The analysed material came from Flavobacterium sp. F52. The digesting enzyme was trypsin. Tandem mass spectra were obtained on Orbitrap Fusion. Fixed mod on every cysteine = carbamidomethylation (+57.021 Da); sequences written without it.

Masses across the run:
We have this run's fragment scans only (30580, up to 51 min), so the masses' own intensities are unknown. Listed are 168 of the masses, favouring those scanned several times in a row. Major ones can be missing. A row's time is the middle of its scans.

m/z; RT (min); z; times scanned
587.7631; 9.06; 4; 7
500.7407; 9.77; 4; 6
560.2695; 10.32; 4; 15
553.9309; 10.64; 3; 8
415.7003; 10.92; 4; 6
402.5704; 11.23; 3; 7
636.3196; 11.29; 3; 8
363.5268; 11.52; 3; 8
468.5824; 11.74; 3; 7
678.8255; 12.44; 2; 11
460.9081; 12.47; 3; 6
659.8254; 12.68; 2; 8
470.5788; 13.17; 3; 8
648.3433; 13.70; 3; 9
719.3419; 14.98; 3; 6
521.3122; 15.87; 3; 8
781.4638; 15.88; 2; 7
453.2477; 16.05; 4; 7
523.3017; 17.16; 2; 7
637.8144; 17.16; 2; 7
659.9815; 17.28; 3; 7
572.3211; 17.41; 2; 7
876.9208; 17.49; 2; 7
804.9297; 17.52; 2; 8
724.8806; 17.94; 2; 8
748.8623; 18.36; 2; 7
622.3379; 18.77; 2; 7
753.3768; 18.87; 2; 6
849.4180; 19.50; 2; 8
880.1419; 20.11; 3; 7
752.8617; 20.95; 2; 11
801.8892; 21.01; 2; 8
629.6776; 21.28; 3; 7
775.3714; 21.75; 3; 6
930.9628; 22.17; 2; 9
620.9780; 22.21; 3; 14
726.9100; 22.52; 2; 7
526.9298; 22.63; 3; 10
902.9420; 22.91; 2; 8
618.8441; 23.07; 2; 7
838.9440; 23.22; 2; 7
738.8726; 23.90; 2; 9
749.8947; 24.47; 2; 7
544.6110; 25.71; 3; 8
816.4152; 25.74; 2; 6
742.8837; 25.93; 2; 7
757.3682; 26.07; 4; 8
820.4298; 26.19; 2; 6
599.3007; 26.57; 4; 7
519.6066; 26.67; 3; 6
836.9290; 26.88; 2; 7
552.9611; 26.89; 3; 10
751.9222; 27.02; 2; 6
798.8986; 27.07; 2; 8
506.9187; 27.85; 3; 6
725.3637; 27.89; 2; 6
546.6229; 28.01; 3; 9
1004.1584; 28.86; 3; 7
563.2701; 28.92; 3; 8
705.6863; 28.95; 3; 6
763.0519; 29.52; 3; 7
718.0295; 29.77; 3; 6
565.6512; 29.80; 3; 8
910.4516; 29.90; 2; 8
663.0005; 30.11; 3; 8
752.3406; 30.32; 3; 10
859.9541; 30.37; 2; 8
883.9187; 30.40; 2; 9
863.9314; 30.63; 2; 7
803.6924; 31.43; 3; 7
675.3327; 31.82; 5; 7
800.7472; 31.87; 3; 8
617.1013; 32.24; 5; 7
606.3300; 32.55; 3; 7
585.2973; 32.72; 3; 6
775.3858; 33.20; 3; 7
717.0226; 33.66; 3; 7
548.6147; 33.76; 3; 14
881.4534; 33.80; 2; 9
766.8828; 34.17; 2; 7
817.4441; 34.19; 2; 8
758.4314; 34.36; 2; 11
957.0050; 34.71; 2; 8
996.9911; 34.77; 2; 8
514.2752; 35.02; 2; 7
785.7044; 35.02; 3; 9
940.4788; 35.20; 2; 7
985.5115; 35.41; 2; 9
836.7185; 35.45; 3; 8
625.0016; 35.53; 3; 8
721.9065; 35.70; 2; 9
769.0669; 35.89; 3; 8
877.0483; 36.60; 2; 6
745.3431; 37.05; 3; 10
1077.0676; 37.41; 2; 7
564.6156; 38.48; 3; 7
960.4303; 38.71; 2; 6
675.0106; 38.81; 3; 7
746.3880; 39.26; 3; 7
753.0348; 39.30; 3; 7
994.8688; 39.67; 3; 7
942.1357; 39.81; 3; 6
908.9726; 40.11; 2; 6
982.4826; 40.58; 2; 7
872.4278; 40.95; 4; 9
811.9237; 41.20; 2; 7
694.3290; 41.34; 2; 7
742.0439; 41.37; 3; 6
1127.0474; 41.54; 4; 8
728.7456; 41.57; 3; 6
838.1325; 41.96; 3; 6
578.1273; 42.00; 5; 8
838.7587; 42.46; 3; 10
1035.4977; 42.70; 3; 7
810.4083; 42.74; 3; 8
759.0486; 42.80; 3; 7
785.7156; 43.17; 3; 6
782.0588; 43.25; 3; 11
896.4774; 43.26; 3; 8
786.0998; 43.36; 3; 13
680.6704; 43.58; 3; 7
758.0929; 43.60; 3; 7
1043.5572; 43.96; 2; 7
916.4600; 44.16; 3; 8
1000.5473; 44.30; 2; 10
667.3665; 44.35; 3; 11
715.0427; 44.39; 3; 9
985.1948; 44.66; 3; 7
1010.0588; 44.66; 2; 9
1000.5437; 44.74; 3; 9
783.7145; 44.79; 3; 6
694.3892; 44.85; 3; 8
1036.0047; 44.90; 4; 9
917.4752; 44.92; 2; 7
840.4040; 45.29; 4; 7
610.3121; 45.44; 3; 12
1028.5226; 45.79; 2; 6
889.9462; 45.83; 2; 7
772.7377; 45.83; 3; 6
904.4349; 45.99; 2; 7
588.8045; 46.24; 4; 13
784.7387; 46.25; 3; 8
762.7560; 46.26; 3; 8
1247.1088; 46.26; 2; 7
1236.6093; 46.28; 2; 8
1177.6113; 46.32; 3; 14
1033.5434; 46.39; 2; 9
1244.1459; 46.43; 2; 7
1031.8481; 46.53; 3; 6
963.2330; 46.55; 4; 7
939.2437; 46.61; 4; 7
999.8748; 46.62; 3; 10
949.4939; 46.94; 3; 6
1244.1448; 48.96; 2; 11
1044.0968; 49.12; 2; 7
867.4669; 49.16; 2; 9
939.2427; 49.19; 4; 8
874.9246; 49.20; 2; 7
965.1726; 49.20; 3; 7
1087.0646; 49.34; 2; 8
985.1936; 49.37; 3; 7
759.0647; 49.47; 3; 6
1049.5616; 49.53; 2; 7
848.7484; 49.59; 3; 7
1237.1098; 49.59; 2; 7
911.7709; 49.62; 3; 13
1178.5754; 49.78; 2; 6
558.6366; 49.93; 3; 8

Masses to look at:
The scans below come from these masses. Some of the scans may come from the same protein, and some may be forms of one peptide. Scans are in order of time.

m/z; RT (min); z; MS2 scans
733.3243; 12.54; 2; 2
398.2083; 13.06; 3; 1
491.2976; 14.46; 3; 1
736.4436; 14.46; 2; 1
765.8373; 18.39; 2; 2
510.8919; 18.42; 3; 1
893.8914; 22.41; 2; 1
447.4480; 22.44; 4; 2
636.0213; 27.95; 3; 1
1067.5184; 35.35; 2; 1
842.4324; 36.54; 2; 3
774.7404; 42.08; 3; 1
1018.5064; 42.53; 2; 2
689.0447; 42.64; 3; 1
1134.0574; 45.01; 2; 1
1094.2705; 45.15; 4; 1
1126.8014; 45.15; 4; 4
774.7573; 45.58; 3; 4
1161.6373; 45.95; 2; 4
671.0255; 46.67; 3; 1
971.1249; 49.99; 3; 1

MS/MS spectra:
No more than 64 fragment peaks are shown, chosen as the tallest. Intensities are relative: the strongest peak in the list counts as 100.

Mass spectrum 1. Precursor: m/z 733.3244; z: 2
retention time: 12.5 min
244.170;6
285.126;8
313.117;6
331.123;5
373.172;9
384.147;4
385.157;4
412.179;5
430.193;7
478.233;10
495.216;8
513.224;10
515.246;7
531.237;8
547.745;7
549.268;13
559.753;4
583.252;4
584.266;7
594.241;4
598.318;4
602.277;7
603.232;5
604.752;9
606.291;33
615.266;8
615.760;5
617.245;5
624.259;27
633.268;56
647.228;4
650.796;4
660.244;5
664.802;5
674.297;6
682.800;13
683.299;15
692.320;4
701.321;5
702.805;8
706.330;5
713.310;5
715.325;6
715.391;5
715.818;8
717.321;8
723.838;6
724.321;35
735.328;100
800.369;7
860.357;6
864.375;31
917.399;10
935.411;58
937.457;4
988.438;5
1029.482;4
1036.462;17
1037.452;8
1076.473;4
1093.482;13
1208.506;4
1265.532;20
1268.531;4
Peptide candidates:
1) TVGDGTAEEGAM[+15.9949]SPK	confident
Protein: Type I phosphodiesterase/nucleotide pyrophosphatase (NU08_0001, A0A444W444, Flavobacterium anhuiense)
Peaks accounted for:
ion	m/z
int GDGT	331.12
b4	373.17
b5-H2O	412.18
b5	430.19
y4	478.23
b6-H2O	513.22
b6	531.24
y5	549.27
b7-H2O	584.27
b7	602.28
y12^2+	604.75
y6	606.29
y13-H2O^2+	624.26
y13^2+	633.27
y14-NH3^2+	674.30
y14^2+	682.80
y14^2+ 13C	683.30
b8-H2O	713.31
y7-H2O	717.32
prec-H2O^2+	724.32
y7	735.33
b9	860.36
y8	864.38
y9	935.41
y11-CH4SO	1029.48
y10	1036.46
y11	1093.48
y12	1208.51
y13	1265.53

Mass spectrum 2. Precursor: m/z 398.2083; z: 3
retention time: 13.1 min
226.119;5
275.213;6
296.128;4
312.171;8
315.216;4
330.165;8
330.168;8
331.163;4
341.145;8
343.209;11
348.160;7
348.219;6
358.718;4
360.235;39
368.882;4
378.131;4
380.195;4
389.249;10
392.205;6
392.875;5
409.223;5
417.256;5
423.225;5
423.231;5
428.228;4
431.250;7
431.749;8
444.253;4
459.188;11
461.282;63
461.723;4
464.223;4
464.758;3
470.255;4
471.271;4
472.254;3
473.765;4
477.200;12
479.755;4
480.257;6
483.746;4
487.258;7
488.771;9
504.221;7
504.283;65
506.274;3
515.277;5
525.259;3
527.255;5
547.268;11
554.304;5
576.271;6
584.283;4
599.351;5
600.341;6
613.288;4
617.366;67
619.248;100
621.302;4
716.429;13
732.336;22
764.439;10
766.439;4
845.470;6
Peptide candidates:
1) VM[+15.9949]TEVLDNKK	probable
Protein: Type I phosphodiesterase/nucleotide pyrophosphatase (NU08_0001, A0A444W444, Flavobacterium anhuiense)
Peaks accounted for:
ion	m/z
y2	275.21
int TEV	330.17
b3	348.16
y6^2+	358.72
int M[+15.9949]TE	378.13
y3	389.25
prec-H2O^3+	392.21
b4-H2O	459.19
y8-H2O^2+	464.76
y8^2+	473.77
b4	477.20
y4-NH3	487.26
y4	504.28
b5	576.27
y5-H2O	599.35
y5-NH3	600.34
y5	617.37
y6	716.43
y7	845.47

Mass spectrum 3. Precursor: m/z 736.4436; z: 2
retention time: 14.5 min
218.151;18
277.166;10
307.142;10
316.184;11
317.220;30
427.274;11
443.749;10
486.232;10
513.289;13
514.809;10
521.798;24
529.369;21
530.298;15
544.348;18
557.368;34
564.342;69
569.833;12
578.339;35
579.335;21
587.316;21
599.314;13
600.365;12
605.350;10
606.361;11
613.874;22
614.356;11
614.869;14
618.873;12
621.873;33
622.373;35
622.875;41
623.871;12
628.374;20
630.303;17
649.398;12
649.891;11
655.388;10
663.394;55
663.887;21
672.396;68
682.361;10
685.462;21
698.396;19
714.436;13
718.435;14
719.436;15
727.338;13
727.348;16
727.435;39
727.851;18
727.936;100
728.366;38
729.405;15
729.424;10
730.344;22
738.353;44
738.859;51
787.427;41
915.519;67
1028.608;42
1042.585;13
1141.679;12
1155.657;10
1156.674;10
Peptide candidates:
1) KTTIIKNENIVAK	confident
Peaks accounted for:
ion	m/z
y2	218.15
int TTI	316.18
y3	317.22
int KNEN	486.23
b9-NH3^2+	513.29
y9^2+	514.81
b9^2+	521.80
a5	529.37
y5	544.35
b5	557.37
b10-NH3^2+	569.83
b10^2+	578.34
b11-H2O^2+	618.87
y11^2+	621.87
y11^2+ 13C	622.37
y11^2+ 13C2	622.88
y6-H2O	655.39
b12^2+	663.39
y12-NH3^2+	663.89
y12^2+	672.40
b6	685.46
prec-H2O^2+	727.44
prec-NH3^2+	727.94
y7	787.43
y8	915.52
y9	1028.61
b9	1042.59
y10	1141.68
b10	1155.66

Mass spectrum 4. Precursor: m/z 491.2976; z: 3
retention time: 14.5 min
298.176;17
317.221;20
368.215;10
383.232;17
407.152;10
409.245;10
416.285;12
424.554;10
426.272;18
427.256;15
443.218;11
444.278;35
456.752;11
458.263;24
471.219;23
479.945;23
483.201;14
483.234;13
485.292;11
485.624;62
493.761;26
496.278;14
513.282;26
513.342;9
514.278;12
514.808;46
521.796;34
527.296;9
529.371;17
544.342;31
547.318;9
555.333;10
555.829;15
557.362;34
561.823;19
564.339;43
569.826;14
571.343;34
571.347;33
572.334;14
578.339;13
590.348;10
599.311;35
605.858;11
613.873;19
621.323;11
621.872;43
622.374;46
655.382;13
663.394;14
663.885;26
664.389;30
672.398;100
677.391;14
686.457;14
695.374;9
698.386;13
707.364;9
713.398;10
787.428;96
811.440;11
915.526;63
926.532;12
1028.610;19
The same neutral mass as scan 3, at another charge and at about the same time. The peaks in common include that scan's y3, y5, y7, y8, y9, y9^2+, y11^2+ and y12^2+.
Peptide candidates:
1) KTTIIKNENIVAK	confident
Peaks accounted for:
ion	m/z
y3	317.22
a4	416.29
b4-H2O	426.27
b4-NH3	427.26
b4	444.28
y8^2+	458.26
int NENI	471.22
prec-H2O^3+	485.29
prec-NH3^3+	485.62
b9-NH3^2+	513.28
y9^2+	514.81
b9^2+	521.80
a5	529.37
y5	544.34
b5	557.36
b10-NH3^2+	569.83
y10^2+	571.35
b10^2+	578.34
y11^2+	621.87
y11^2+ 13C	622.37
y6-H2O	655.38
b12^2+	663.39
y12-NH3^2+	663.89
y12-NH3^2+ 13C	664.39
y12^2+	672.40
y7	787.43
y8	915.53
y9	1028.61

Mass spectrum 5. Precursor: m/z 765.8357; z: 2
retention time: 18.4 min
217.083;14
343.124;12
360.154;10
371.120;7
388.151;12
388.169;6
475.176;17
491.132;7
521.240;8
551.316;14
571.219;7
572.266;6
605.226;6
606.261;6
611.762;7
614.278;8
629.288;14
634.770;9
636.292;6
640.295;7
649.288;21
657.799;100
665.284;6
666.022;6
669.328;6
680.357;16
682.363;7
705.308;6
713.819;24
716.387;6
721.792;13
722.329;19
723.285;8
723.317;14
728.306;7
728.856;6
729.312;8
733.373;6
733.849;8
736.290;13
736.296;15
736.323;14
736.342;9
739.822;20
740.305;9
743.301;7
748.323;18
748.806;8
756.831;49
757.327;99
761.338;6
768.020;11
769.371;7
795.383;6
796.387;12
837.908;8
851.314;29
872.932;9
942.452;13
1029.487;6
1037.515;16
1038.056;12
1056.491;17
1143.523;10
Peptide candidates:
1) SEGNSNFDEFEKK	confident
Peaks accounted for:
ion	m/z
b2	217.08
b4-NH3	371.12
b5	475.18
y4	551.32
y9^2+	572.27
y10^2+	629.29
y11-NH3^2+	649.29
y11^2+	657.80
y5	680.36
y12^2+	722.33
b7	736.29
prec-H2O^2+	756.83
prec-NH3^2+	757.33
y6	795.38
b8	851.31
y7	942.45
y8	1056.49
y9	1143.52

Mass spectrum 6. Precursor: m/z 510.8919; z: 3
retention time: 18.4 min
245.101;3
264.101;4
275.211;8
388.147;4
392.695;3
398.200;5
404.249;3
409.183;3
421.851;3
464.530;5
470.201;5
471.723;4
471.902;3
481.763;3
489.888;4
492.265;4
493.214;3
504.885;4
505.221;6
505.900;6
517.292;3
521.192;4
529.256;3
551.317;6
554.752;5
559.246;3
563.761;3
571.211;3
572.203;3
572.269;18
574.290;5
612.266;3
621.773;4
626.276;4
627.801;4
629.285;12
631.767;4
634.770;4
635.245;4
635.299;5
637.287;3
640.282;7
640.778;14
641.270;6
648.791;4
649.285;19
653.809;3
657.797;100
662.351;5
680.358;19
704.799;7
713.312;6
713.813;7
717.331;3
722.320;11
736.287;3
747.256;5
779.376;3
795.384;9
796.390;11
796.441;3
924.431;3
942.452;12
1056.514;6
Same neutral mass as scan 5, at another charge and at about the same time. Recurring here: that scan's y5, y6, y7, y8, y9^2+, y10^2+, y11^2+ and y12^2+.
Peptide candidates:
1) SEGNSNFDEFEKK	confident
Peaks accounted for:
ion	m/z
y2	275.21
b4	388.15
y6^2+	398.20
y3	404.25
y7^2+	471.72
prec-H2O^3+	504.89
prec-NH3^3+	505.22
y4	551.32
y9-NH3^2+	563.76
b6-H2O	571.21
b6-NH3	572.20
y9^2+	572.27
y10^2+	629.29
y11-H2O^2+	648.79
y11-NH3^2+	649.29
y11^2+	657.80
y5-H2O	662.35
y5	680.36
y12-H2O^2+	713.31
y12-NH3^2+	713.81
y12^2+	722.32
b7	736.29
y6	795.38
y7-H2O	924.43
y7	942.45
y8	1056.51

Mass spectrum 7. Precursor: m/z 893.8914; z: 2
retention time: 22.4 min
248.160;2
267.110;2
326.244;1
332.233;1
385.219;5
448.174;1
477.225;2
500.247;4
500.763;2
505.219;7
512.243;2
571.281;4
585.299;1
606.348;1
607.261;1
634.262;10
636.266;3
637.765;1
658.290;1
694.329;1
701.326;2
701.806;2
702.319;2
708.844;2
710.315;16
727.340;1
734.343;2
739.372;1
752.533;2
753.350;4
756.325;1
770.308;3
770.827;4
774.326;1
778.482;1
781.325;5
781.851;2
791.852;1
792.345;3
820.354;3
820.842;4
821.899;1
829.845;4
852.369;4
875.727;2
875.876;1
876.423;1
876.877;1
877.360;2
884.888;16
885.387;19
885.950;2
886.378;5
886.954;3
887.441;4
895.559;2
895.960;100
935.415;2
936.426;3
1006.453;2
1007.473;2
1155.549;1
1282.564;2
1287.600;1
Peptide candidates:
1) FGYHEFASNYADHTK	confident
Peaks accounted for:
ion	m/z
y2	248.16
y3	385.22
a4	477.23
y4	500.25
b4	505.22
y5	571.28
b5	634.26
y12-H2O^2+	701.33
y12-NH3^2+	701.81
y12^2+	710.32
y6	734.34
b13^2+	770.31
b6	781.33
y13^2+	791.85
y14^2+	820.35
b14^2+	820.84
b7	852.37
prec-H2O^2+	884.89
prec-NH3^2+	885.39
y8	935.42
y9	1006.45
y11	1282.56

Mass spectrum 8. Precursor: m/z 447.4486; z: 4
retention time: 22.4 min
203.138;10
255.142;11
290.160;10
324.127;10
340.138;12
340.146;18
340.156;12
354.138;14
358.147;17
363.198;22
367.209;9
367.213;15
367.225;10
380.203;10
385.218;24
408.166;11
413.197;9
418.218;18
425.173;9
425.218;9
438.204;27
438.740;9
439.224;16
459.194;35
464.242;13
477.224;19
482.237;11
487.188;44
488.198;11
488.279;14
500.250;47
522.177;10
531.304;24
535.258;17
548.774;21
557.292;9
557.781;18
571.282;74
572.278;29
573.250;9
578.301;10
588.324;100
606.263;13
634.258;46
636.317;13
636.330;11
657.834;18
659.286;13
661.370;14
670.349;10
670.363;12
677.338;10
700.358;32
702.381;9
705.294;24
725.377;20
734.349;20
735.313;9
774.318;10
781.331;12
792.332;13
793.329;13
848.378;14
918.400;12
The same neutral mass as scan 7, at another charge and at about the same time. The peaks in common include that scan's b5, b6, y3, y4, y5 and y6.
Peptide candidates:
1) FGYHEFASNYADHTK	confident
Peaks accounted for:
ion	m/z
int ADH	324.13
int DHT	354.14
int GYH	358.15
y3-H2O	367.21
y3	385.22
int ADHT	425.17
y4-H2O	482.24
y4	500.25
y5	571.28
a5	606.26
b5	634.26
y6	734.35
b6	781.33
y7	848.38
y8-NH3	918.40

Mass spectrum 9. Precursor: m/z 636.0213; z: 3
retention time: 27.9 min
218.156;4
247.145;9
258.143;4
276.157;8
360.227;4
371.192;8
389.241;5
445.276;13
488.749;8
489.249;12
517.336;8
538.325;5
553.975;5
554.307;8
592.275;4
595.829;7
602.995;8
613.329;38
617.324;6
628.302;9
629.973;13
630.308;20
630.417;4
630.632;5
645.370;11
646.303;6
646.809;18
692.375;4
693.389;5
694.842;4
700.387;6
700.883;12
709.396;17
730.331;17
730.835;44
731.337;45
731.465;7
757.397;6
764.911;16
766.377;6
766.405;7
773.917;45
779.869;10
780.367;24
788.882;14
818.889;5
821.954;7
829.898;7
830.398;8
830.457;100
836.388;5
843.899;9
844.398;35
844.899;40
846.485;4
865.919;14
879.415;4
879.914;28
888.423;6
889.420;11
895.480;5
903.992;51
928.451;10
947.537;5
Peptide candidates:
1) VFLEQVDKTDTIKIEK	confident
Protein: Transcriptional regulator, LacI family (SAMN02927916_4164, A0ABY0M229, Flavobacterium anhuiense)
Peaks accounted for:
ion	m/z
b2	247.15
y2-H2O	258.14
y2	276.16
b3	360.23
int LEQ	371.19
y3	389.24
y4	517.34
y9^2+	538.33
y14^3+	553.98
y14^3+ 13C	554.31
y10^2+	595.83
y15^3+	603.00
b5	617.32
b11-NH3^2+	630.31
y5	630.42
y11^2+	645.37
y12-H2O^2+	700.39
y12-NH3^2+	700.88
y12^2+	709.40
y6	731.47
y13-H2O^2+	764.91
y13^2+	773.92
y14-NH3^2+	821.95
y14^2+	830.46
y7	846.49
y15-NH3^2+	895.48
y15^2+	903.99
y8	947.54

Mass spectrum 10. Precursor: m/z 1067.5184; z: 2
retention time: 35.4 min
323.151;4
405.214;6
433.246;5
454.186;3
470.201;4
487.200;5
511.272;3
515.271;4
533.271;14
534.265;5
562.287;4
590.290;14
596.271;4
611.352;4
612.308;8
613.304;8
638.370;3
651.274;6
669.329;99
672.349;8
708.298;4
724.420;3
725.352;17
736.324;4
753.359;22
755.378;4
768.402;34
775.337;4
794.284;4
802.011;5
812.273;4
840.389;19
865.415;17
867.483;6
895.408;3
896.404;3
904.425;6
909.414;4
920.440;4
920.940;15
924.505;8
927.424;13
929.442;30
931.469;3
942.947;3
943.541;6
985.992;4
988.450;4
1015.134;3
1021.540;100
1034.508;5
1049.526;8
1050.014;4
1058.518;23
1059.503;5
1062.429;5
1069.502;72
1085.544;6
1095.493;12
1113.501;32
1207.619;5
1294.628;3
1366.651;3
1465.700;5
Peptide candidates:
1) YIQQGYSSWPGVVGPGPADR	confident
Peaks accounted for:
ion	m/z
b3	405.21
y11^2+	511.27
b4-H2O	515.27
b4	533.27
b5	590.29
y6	612.31
y7	669.33
b6-NH3	736.32
b6	753.36
y8	768.40
b7	840.39
y17^2+	865.42
y9	867.48
b8-H2O	909.41
y18-H2O^2+	920.44
y18-NH3^2+	920.94
y10	924.51
b8	927.42
y18^2+	929.44
y19^2+	985.99
y11	1021.54
prec-H2O^2+	1058.52
b9-H2O	1095.49
b9	1113.50
y12	1207.62
y13	1294.63
b12	1366.65
b13	1465.70

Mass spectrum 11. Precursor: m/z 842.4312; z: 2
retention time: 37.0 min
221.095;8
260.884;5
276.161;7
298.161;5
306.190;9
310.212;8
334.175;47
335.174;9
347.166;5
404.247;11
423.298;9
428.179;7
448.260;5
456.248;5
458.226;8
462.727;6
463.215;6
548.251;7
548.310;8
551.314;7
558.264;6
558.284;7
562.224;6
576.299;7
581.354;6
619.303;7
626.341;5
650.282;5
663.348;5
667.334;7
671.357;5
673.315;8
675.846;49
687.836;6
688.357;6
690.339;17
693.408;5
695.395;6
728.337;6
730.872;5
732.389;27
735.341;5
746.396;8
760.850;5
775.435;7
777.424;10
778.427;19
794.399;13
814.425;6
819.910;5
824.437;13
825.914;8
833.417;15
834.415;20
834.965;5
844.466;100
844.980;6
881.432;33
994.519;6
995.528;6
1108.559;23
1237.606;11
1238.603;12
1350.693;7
Peptide candidates:
1) GYILENISNEFKEK	confident
Peaks accounted for:
ion	m/z
b2	221.10
b3	334.18
y3	404.25
a5	548.31
y4	551.31
b5-H2O	558.28
b5	576.30
y10^2+	619.30
y11-NH3^2+	667.33
b6-NH3	673.32
y11^2+	675.85
b6	690.34
y12^2+	732.39
y6	794.40
prec-H2O^2+	833.42
y7	881.43
y8	994.52
y8 13C	995.53
y9	1108.56
y10	1237.61
y10 13C	1238.60
y11	1350.69

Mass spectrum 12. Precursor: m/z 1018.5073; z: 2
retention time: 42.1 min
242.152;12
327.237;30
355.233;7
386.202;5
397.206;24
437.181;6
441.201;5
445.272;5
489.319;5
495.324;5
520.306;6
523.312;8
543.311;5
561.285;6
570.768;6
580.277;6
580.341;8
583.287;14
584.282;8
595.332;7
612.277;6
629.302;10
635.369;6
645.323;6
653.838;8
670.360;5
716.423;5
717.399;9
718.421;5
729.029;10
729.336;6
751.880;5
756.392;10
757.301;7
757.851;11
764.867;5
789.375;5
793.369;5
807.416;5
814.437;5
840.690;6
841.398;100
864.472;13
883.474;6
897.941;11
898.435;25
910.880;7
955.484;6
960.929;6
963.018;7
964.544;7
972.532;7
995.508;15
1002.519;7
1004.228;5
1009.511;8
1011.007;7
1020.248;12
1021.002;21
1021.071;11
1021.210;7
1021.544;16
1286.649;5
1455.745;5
Peptide candidates:
1) GAILPAGHFANWAFWYSK	probable
Protein: Type I phosphodiesterase/nucleotide pyrophosphatase (NU08_0001, A0A444W444, Flavobacterium anhuiense)
Peaks accounted for:
ion	m/z
b3	242.15
a4	327.24
b4	355.23
y3	397.21
int WYS	437.18
b7	580.34
y4	583.29
b13-NH3^2+	645.32
b13^2+	653.84
b8	717.40
y14^2+	841.40
b9	864.47
y15^2+	897.94
prec-H2O^2+	1009.51

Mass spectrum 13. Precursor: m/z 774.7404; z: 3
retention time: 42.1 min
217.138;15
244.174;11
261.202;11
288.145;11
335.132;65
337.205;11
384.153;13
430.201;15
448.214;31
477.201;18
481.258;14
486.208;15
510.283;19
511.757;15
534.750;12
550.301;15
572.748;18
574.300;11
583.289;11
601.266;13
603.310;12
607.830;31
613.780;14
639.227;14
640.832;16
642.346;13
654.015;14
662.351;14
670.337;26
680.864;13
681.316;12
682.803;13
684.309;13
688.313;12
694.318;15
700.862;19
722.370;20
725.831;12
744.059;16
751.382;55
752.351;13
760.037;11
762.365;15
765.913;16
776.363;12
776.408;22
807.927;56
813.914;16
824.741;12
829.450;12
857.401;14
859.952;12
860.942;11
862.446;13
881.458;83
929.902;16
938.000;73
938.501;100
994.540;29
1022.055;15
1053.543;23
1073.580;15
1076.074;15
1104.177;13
Peptide candidates:
1) GNYLLFLTADHAGAENVIYLK	probable
Protein: Type I phosphodiesterase/nucleotide pyrophosphatase (NU08_0001, A0A444W444, Flavobacterium anhuiense)
Peaks accounted for:
ion	m/z
b3	335.13
b4-H2O	430.20
b4	448.21
y11^2+	607.83
y13^2+	700.86
y14^2+	751.38
y15^2+	807.93
y16^2+	881.46
y17^2+	938.00
y17^2+ 13C	938.50
y18^2+	994.54
y19^2+	1076.07

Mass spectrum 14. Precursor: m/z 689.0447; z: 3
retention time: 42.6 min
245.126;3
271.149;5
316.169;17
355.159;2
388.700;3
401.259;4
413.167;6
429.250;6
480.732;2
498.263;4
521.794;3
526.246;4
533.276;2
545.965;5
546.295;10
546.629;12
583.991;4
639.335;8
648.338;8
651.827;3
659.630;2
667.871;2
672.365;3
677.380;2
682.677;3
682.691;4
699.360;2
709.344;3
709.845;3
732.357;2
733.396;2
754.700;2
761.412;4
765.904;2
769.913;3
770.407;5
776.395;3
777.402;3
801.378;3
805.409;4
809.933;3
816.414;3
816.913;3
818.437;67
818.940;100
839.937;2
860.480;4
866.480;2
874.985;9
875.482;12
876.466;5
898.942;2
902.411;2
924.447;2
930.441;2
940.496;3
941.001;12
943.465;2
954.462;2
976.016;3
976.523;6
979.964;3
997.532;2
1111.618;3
Peptide candidates: no confident match

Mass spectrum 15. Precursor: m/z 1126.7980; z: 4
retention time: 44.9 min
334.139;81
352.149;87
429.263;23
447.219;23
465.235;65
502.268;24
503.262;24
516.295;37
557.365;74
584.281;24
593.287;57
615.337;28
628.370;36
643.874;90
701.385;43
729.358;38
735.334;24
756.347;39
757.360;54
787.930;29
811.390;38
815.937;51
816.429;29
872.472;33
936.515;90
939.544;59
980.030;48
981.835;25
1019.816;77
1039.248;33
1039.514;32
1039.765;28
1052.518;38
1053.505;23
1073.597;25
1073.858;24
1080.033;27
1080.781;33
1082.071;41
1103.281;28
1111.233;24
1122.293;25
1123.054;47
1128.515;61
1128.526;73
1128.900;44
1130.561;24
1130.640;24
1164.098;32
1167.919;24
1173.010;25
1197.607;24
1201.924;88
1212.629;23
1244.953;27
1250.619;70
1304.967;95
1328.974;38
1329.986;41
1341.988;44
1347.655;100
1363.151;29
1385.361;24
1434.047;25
Peptide candidates: unidentified

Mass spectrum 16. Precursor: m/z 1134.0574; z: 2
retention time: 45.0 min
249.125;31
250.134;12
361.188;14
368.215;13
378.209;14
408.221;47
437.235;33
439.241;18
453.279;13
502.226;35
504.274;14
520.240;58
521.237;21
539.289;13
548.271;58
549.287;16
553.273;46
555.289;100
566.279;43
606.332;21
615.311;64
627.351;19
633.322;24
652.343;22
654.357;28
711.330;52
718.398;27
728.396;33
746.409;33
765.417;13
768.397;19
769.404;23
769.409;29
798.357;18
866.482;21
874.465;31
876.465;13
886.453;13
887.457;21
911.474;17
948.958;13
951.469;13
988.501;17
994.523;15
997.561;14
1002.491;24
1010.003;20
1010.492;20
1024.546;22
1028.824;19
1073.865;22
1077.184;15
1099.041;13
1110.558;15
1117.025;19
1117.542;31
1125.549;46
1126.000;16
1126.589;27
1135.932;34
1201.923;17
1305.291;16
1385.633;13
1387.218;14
Peptide candidates:
1) TFGVDLIQNYSNFNVFFNK	confident
Protein: Type I phosphodiesterase/nucleotide pyrophosphatase (NU08_0001, A0A444W444, Flavobacterium anhuiense)
Peaks accounted for:
ion	m/z
b2	249.13
int FNV	361.19
y3	408.22
b5-H2O	502.23
b5	520.24
y4	555.29
b6-H2O	615.31
b6	633.32
y5	654.36
b7-H2O	728.40
b7	746.41
y6	768.40
b8	874.47
b9	988.50
y17^2+	1010.00
prec-NH3^2+	1125.55

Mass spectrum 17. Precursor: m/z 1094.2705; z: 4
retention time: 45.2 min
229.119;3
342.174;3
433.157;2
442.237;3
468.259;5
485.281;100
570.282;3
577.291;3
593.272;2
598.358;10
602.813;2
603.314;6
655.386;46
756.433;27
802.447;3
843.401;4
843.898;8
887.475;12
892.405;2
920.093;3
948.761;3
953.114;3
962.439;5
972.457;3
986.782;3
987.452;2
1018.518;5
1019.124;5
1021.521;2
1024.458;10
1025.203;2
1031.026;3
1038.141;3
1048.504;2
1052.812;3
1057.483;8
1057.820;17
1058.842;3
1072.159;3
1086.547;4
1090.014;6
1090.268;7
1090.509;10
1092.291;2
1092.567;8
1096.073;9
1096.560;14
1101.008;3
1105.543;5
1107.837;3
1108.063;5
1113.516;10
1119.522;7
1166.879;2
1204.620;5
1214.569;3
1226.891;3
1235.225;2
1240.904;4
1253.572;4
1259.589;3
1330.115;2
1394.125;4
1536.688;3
Peptide candidates:
1) DLAAAQEQWEEDSKNNRIEVTEDNVADVVSMMTGIPVNR	probable
Peaks accounted for:
ion	m/z
b2	229.12
int AAAQ	342.17
b5	442.24
y4-NH3	468.26
y4	485.28
b6	570.28
y5	598.36
y11^2+	602.81
y6	655.39
y7	756.43
y8	887.48
b25^3+	962.44
y9	1018.52
b27^3+	1024.46
b28^3+	1057.48
b28^3+ 13C	1057.82
prec-NH3^4+	1090.01
prec-NH3^4+ 13C	1090.27
b29^3+	1090.51
y10	1105.54
b30^3+	1119.52
y11	1204.62
b21^2+	1214.57
b34^3+	1259.59

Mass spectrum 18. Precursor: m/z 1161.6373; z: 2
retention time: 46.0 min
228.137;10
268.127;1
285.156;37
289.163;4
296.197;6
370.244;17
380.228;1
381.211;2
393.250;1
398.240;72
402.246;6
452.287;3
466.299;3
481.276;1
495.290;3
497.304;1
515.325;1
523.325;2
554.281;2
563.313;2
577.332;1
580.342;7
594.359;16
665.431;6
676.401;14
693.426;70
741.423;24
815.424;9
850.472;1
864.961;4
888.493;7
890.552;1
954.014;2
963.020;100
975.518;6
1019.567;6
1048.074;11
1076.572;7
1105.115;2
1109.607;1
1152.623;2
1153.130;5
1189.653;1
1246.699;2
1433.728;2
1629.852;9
Peptide candidates:
1) NLGIPVVPVEDITSFPEILGGR	confident
Protein: Bifunctional purine biosynthesis protein PurH (purH, A0AAC9CYR3, Flavobacterium anhuiense)
Peaks accounted for:
ion	m/z
b2	228.14
b3-NH3	268.13
b3	285.16
y3	289.16
int PVV	296.20
a4	370.24
b4-H2O	380.23
b4-NH3	381.21
int PVVP	393.25
b4	398.24
y4	402.25
b5	495.29
y5	515.33
int PVEDI	554.28
b6-NH3	577.33
b6	594.36
a7	665.43
b7-NH3	676.40
b7	693.43
y7	741.42
y15^2+	815.42
y16^2+	864.96
y8	888.49
y18-H2O^2+	954.01
y18^2+	963.02
y9	975.52
y19^2+	1019.57
y20^2+	1048.07
y10	1076.57
prec-H2O^2+	1152.62
prec-NH3^2+	1153.13
y11	1189.65
b12	1246.70
y13	1433.73
y15	1629.85

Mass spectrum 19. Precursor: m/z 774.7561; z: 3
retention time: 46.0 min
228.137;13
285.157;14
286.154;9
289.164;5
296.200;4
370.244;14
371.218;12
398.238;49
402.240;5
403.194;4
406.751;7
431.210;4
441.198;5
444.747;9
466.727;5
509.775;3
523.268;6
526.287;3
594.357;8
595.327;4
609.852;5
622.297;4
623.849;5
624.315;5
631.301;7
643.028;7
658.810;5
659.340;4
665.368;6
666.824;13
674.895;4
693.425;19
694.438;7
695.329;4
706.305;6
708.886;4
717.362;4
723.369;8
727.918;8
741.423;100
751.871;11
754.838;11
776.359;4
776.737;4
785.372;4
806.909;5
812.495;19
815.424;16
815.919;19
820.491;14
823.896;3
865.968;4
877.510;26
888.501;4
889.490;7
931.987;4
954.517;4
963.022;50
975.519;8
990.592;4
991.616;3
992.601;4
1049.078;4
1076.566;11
The same neutral mass as scan 18, at another charge and at about the same time. Shared peaks include that scan's y3, y4, y7, y8, y9, y10, y15^2+ and y18^2+.
Peptide candidates:
1) NLGIPVVPVEDITSFPEILGGR	confident
Protein: Bifunctional purine biosynthesis protein PurH (purH, A0AAC9CYR3, Flavobacterium anhuiense)
Peaks accounted for:
ion	m/z
b2	228.14
b3	285.16
y3	289.16
a4	370.24
y7^2+	371.22
b4	398.24
y4	402.24
int PVED	441.20
y8^2+	444.75
b6	594.36
y11^2+	595.33
b7	693.43
y13^2+	717.36
y7	741.42
y15-NH3^2+	806.91
y15^2+	815.42
y15^2+ 13C	815.92
y8	888.50
y18-NH3^2+	954.52
y18^2+	963.02
y9	975.52
y10	1076.57

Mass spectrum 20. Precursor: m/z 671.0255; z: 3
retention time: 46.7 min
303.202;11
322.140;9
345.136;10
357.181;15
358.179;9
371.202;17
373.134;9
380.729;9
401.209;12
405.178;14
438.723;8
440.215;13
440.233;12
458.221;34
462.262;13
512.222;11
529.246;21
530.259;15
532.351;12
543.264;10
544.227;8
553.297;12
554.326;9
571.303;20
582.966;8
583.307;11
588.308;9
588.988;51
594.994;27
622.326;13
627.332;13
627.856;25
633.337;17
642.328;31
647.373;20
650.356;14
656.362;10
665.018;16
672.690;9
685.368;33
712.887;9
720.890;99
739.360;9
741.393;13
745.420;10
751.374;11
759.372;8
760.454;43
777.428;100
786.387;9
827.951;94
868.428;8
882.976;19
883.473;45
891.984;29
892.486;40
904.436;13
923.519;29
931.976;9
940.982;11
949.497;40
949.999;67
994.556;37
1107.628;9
Peptide candidates:
1) LDQTIADFLAYLDKTVGK	confident
Protein: Type I phosphodiesterase/nucleotide pyrophosphatase (NU08_0001, A0A444W444, Flavobacterium anhuiense)
Peaks accounted for:
ion	m/z
y3	303.20
b3	357.18
y7^2+	380.73
b4-H2O	440.22
b4	458.22
y8^2+	462.26
y5	532.35
b5-H2O	553.30
y10^2+	554.33
b5	571.30
y16^3+	594.99
y11^2+	627.86
y17^3+	633.34
y6	647.37
prec-H2O^3+	665.02
y12^2+	685.37
y13^2+	720.89
b7-H2O	739.36
y7	760.45
y14^2+	777.43
y15^2+	827.95
y16-H2O^2+	882.98
y16-NH3^2+	883.47
y16^2+	891.98
y16^2+ 13C	892.49
b8	904.44
y8	923.52
y17-NH3^2+	940.98
y17^2+	949.50
y17^2+ 13C	950.00
y9	994.56
y10	1107.63

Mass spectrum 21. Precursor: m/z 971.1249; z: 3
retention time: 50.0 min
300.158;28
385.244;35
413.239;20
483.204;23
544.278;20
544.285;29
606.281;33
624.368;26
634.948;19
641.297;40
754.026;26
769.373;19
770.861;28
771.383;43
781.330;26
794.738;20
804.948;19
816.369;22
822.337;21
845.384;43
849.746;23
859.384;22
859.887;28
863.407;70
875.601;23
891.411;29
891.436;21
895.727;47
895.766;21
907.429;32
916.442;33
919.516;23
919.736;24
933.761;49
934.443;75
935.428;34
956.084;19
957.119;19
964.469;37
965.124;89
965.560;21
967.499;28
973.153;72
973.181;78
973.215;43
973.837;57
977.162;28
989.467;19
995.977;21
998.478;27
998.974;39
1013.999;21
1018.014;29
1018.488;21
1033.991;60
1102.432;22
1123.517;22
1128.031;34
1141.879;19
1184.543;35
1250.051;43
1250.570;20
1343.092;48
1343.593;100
Peptide candidates:
1) ILGEMDWAQQAQSHDALTFTYQTEK	probable
Peaks accounted for:
ion	m/z
a4	385.24
b4	413.24
b5	544.28
b6-H2O	641.30
y6	769.37
y13^2+	770.86
b7	845.38
b16^2+	891.41
y23^3+	895.73
y7	916.44
y16^2+	934.44
prec-H2O^3+	965.12
b18-H2O^2+	989.47
b18^2+	998.48
b18^2+ 13C	998.97
y18^2+	1033.99
y20^2+	1184.54
y21^2+	1250.05
y23^2+	1343.09
y23^2+ 13C	1343.59

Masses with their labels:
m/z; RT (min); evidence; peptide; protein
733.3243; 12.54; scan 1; TVGDGTAEEGAM[+15.9949]SPK; Type I phosphodiesterase/nucleotide pyrophosphatase (A0A444W444)
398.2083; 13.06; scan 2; VM[+15.9949]TEVLDNKK; Type I phosphodiesterase/nucleotide pyrophosphatase (A0A444W444)
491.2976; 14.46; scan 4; KTTIIKNENIVAK; -
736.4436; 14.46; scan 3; KTTIIKNENIVAK; -
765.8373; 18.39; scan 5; SEGNSNFDEFEKK; -
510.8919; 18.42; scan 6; SEGNSNFDEFEKK; -
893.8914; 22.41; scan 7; FGYHEFASNYADHTK; -
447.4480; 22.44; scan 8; FGYHEFASNYADHTK; -
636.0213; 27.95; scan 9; VFLEQVDKTDTIKIEK; Transcriptional regulator, LacI family (A0ABY0M229)
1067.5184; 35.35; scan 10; YIQQGYSSWPGVVGPGPADR; -
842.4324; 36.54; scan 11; GYILENISNEFKEK; -
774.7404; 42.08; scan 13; GNYLLFLTADHAGAENVIYLK; Type I phosphodiesterase/nucleotide pyrophosphatase (A0A444W444)
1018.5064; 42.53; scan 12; GAILPAGHFANWAFWYSK; Type I phosphodiesterase/nucleotide pyrophosphatase (A0A444W444)
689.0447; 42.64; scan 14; unassigned; -
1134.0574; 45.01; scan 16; TFGVDLIQNYSNFNVFFNK; Type I phosphodiesterase/nucleotide pyrophosphatase (A0A444W444)
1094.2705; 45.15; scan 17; DLAAAQEQWEEDSKNNRIEVTEDNVADVVSMMTGIPVNR; -
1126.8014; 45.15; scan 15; unassigned; -
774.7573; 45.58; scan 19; NLGIPVVPVEDITSFPEILGGR; purH
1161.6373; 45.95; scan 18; NLGIPVVPVEDITSFPEILGGR; purH
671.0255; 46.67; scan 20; LDQTIADFLAYLDKTVGK; Type I phosphodiesterase/nucleotide pyrophosphatase (A0A444W444)
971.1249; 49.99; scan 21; ILGEMDWAQQAQSHDALTFTYQTEK; -

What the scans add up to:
- Scans 1, 2, 12, 13, 16 and 20: 6 peptides of Type I phosphodiesterase/nucleotide pyrophosphatase (NU08_0001, A0A444W444, Flavobacterium anhuiense). These scans cover residues 126-140, 170-187, 329-367, 392-410 and 542-551 of its 551 residues.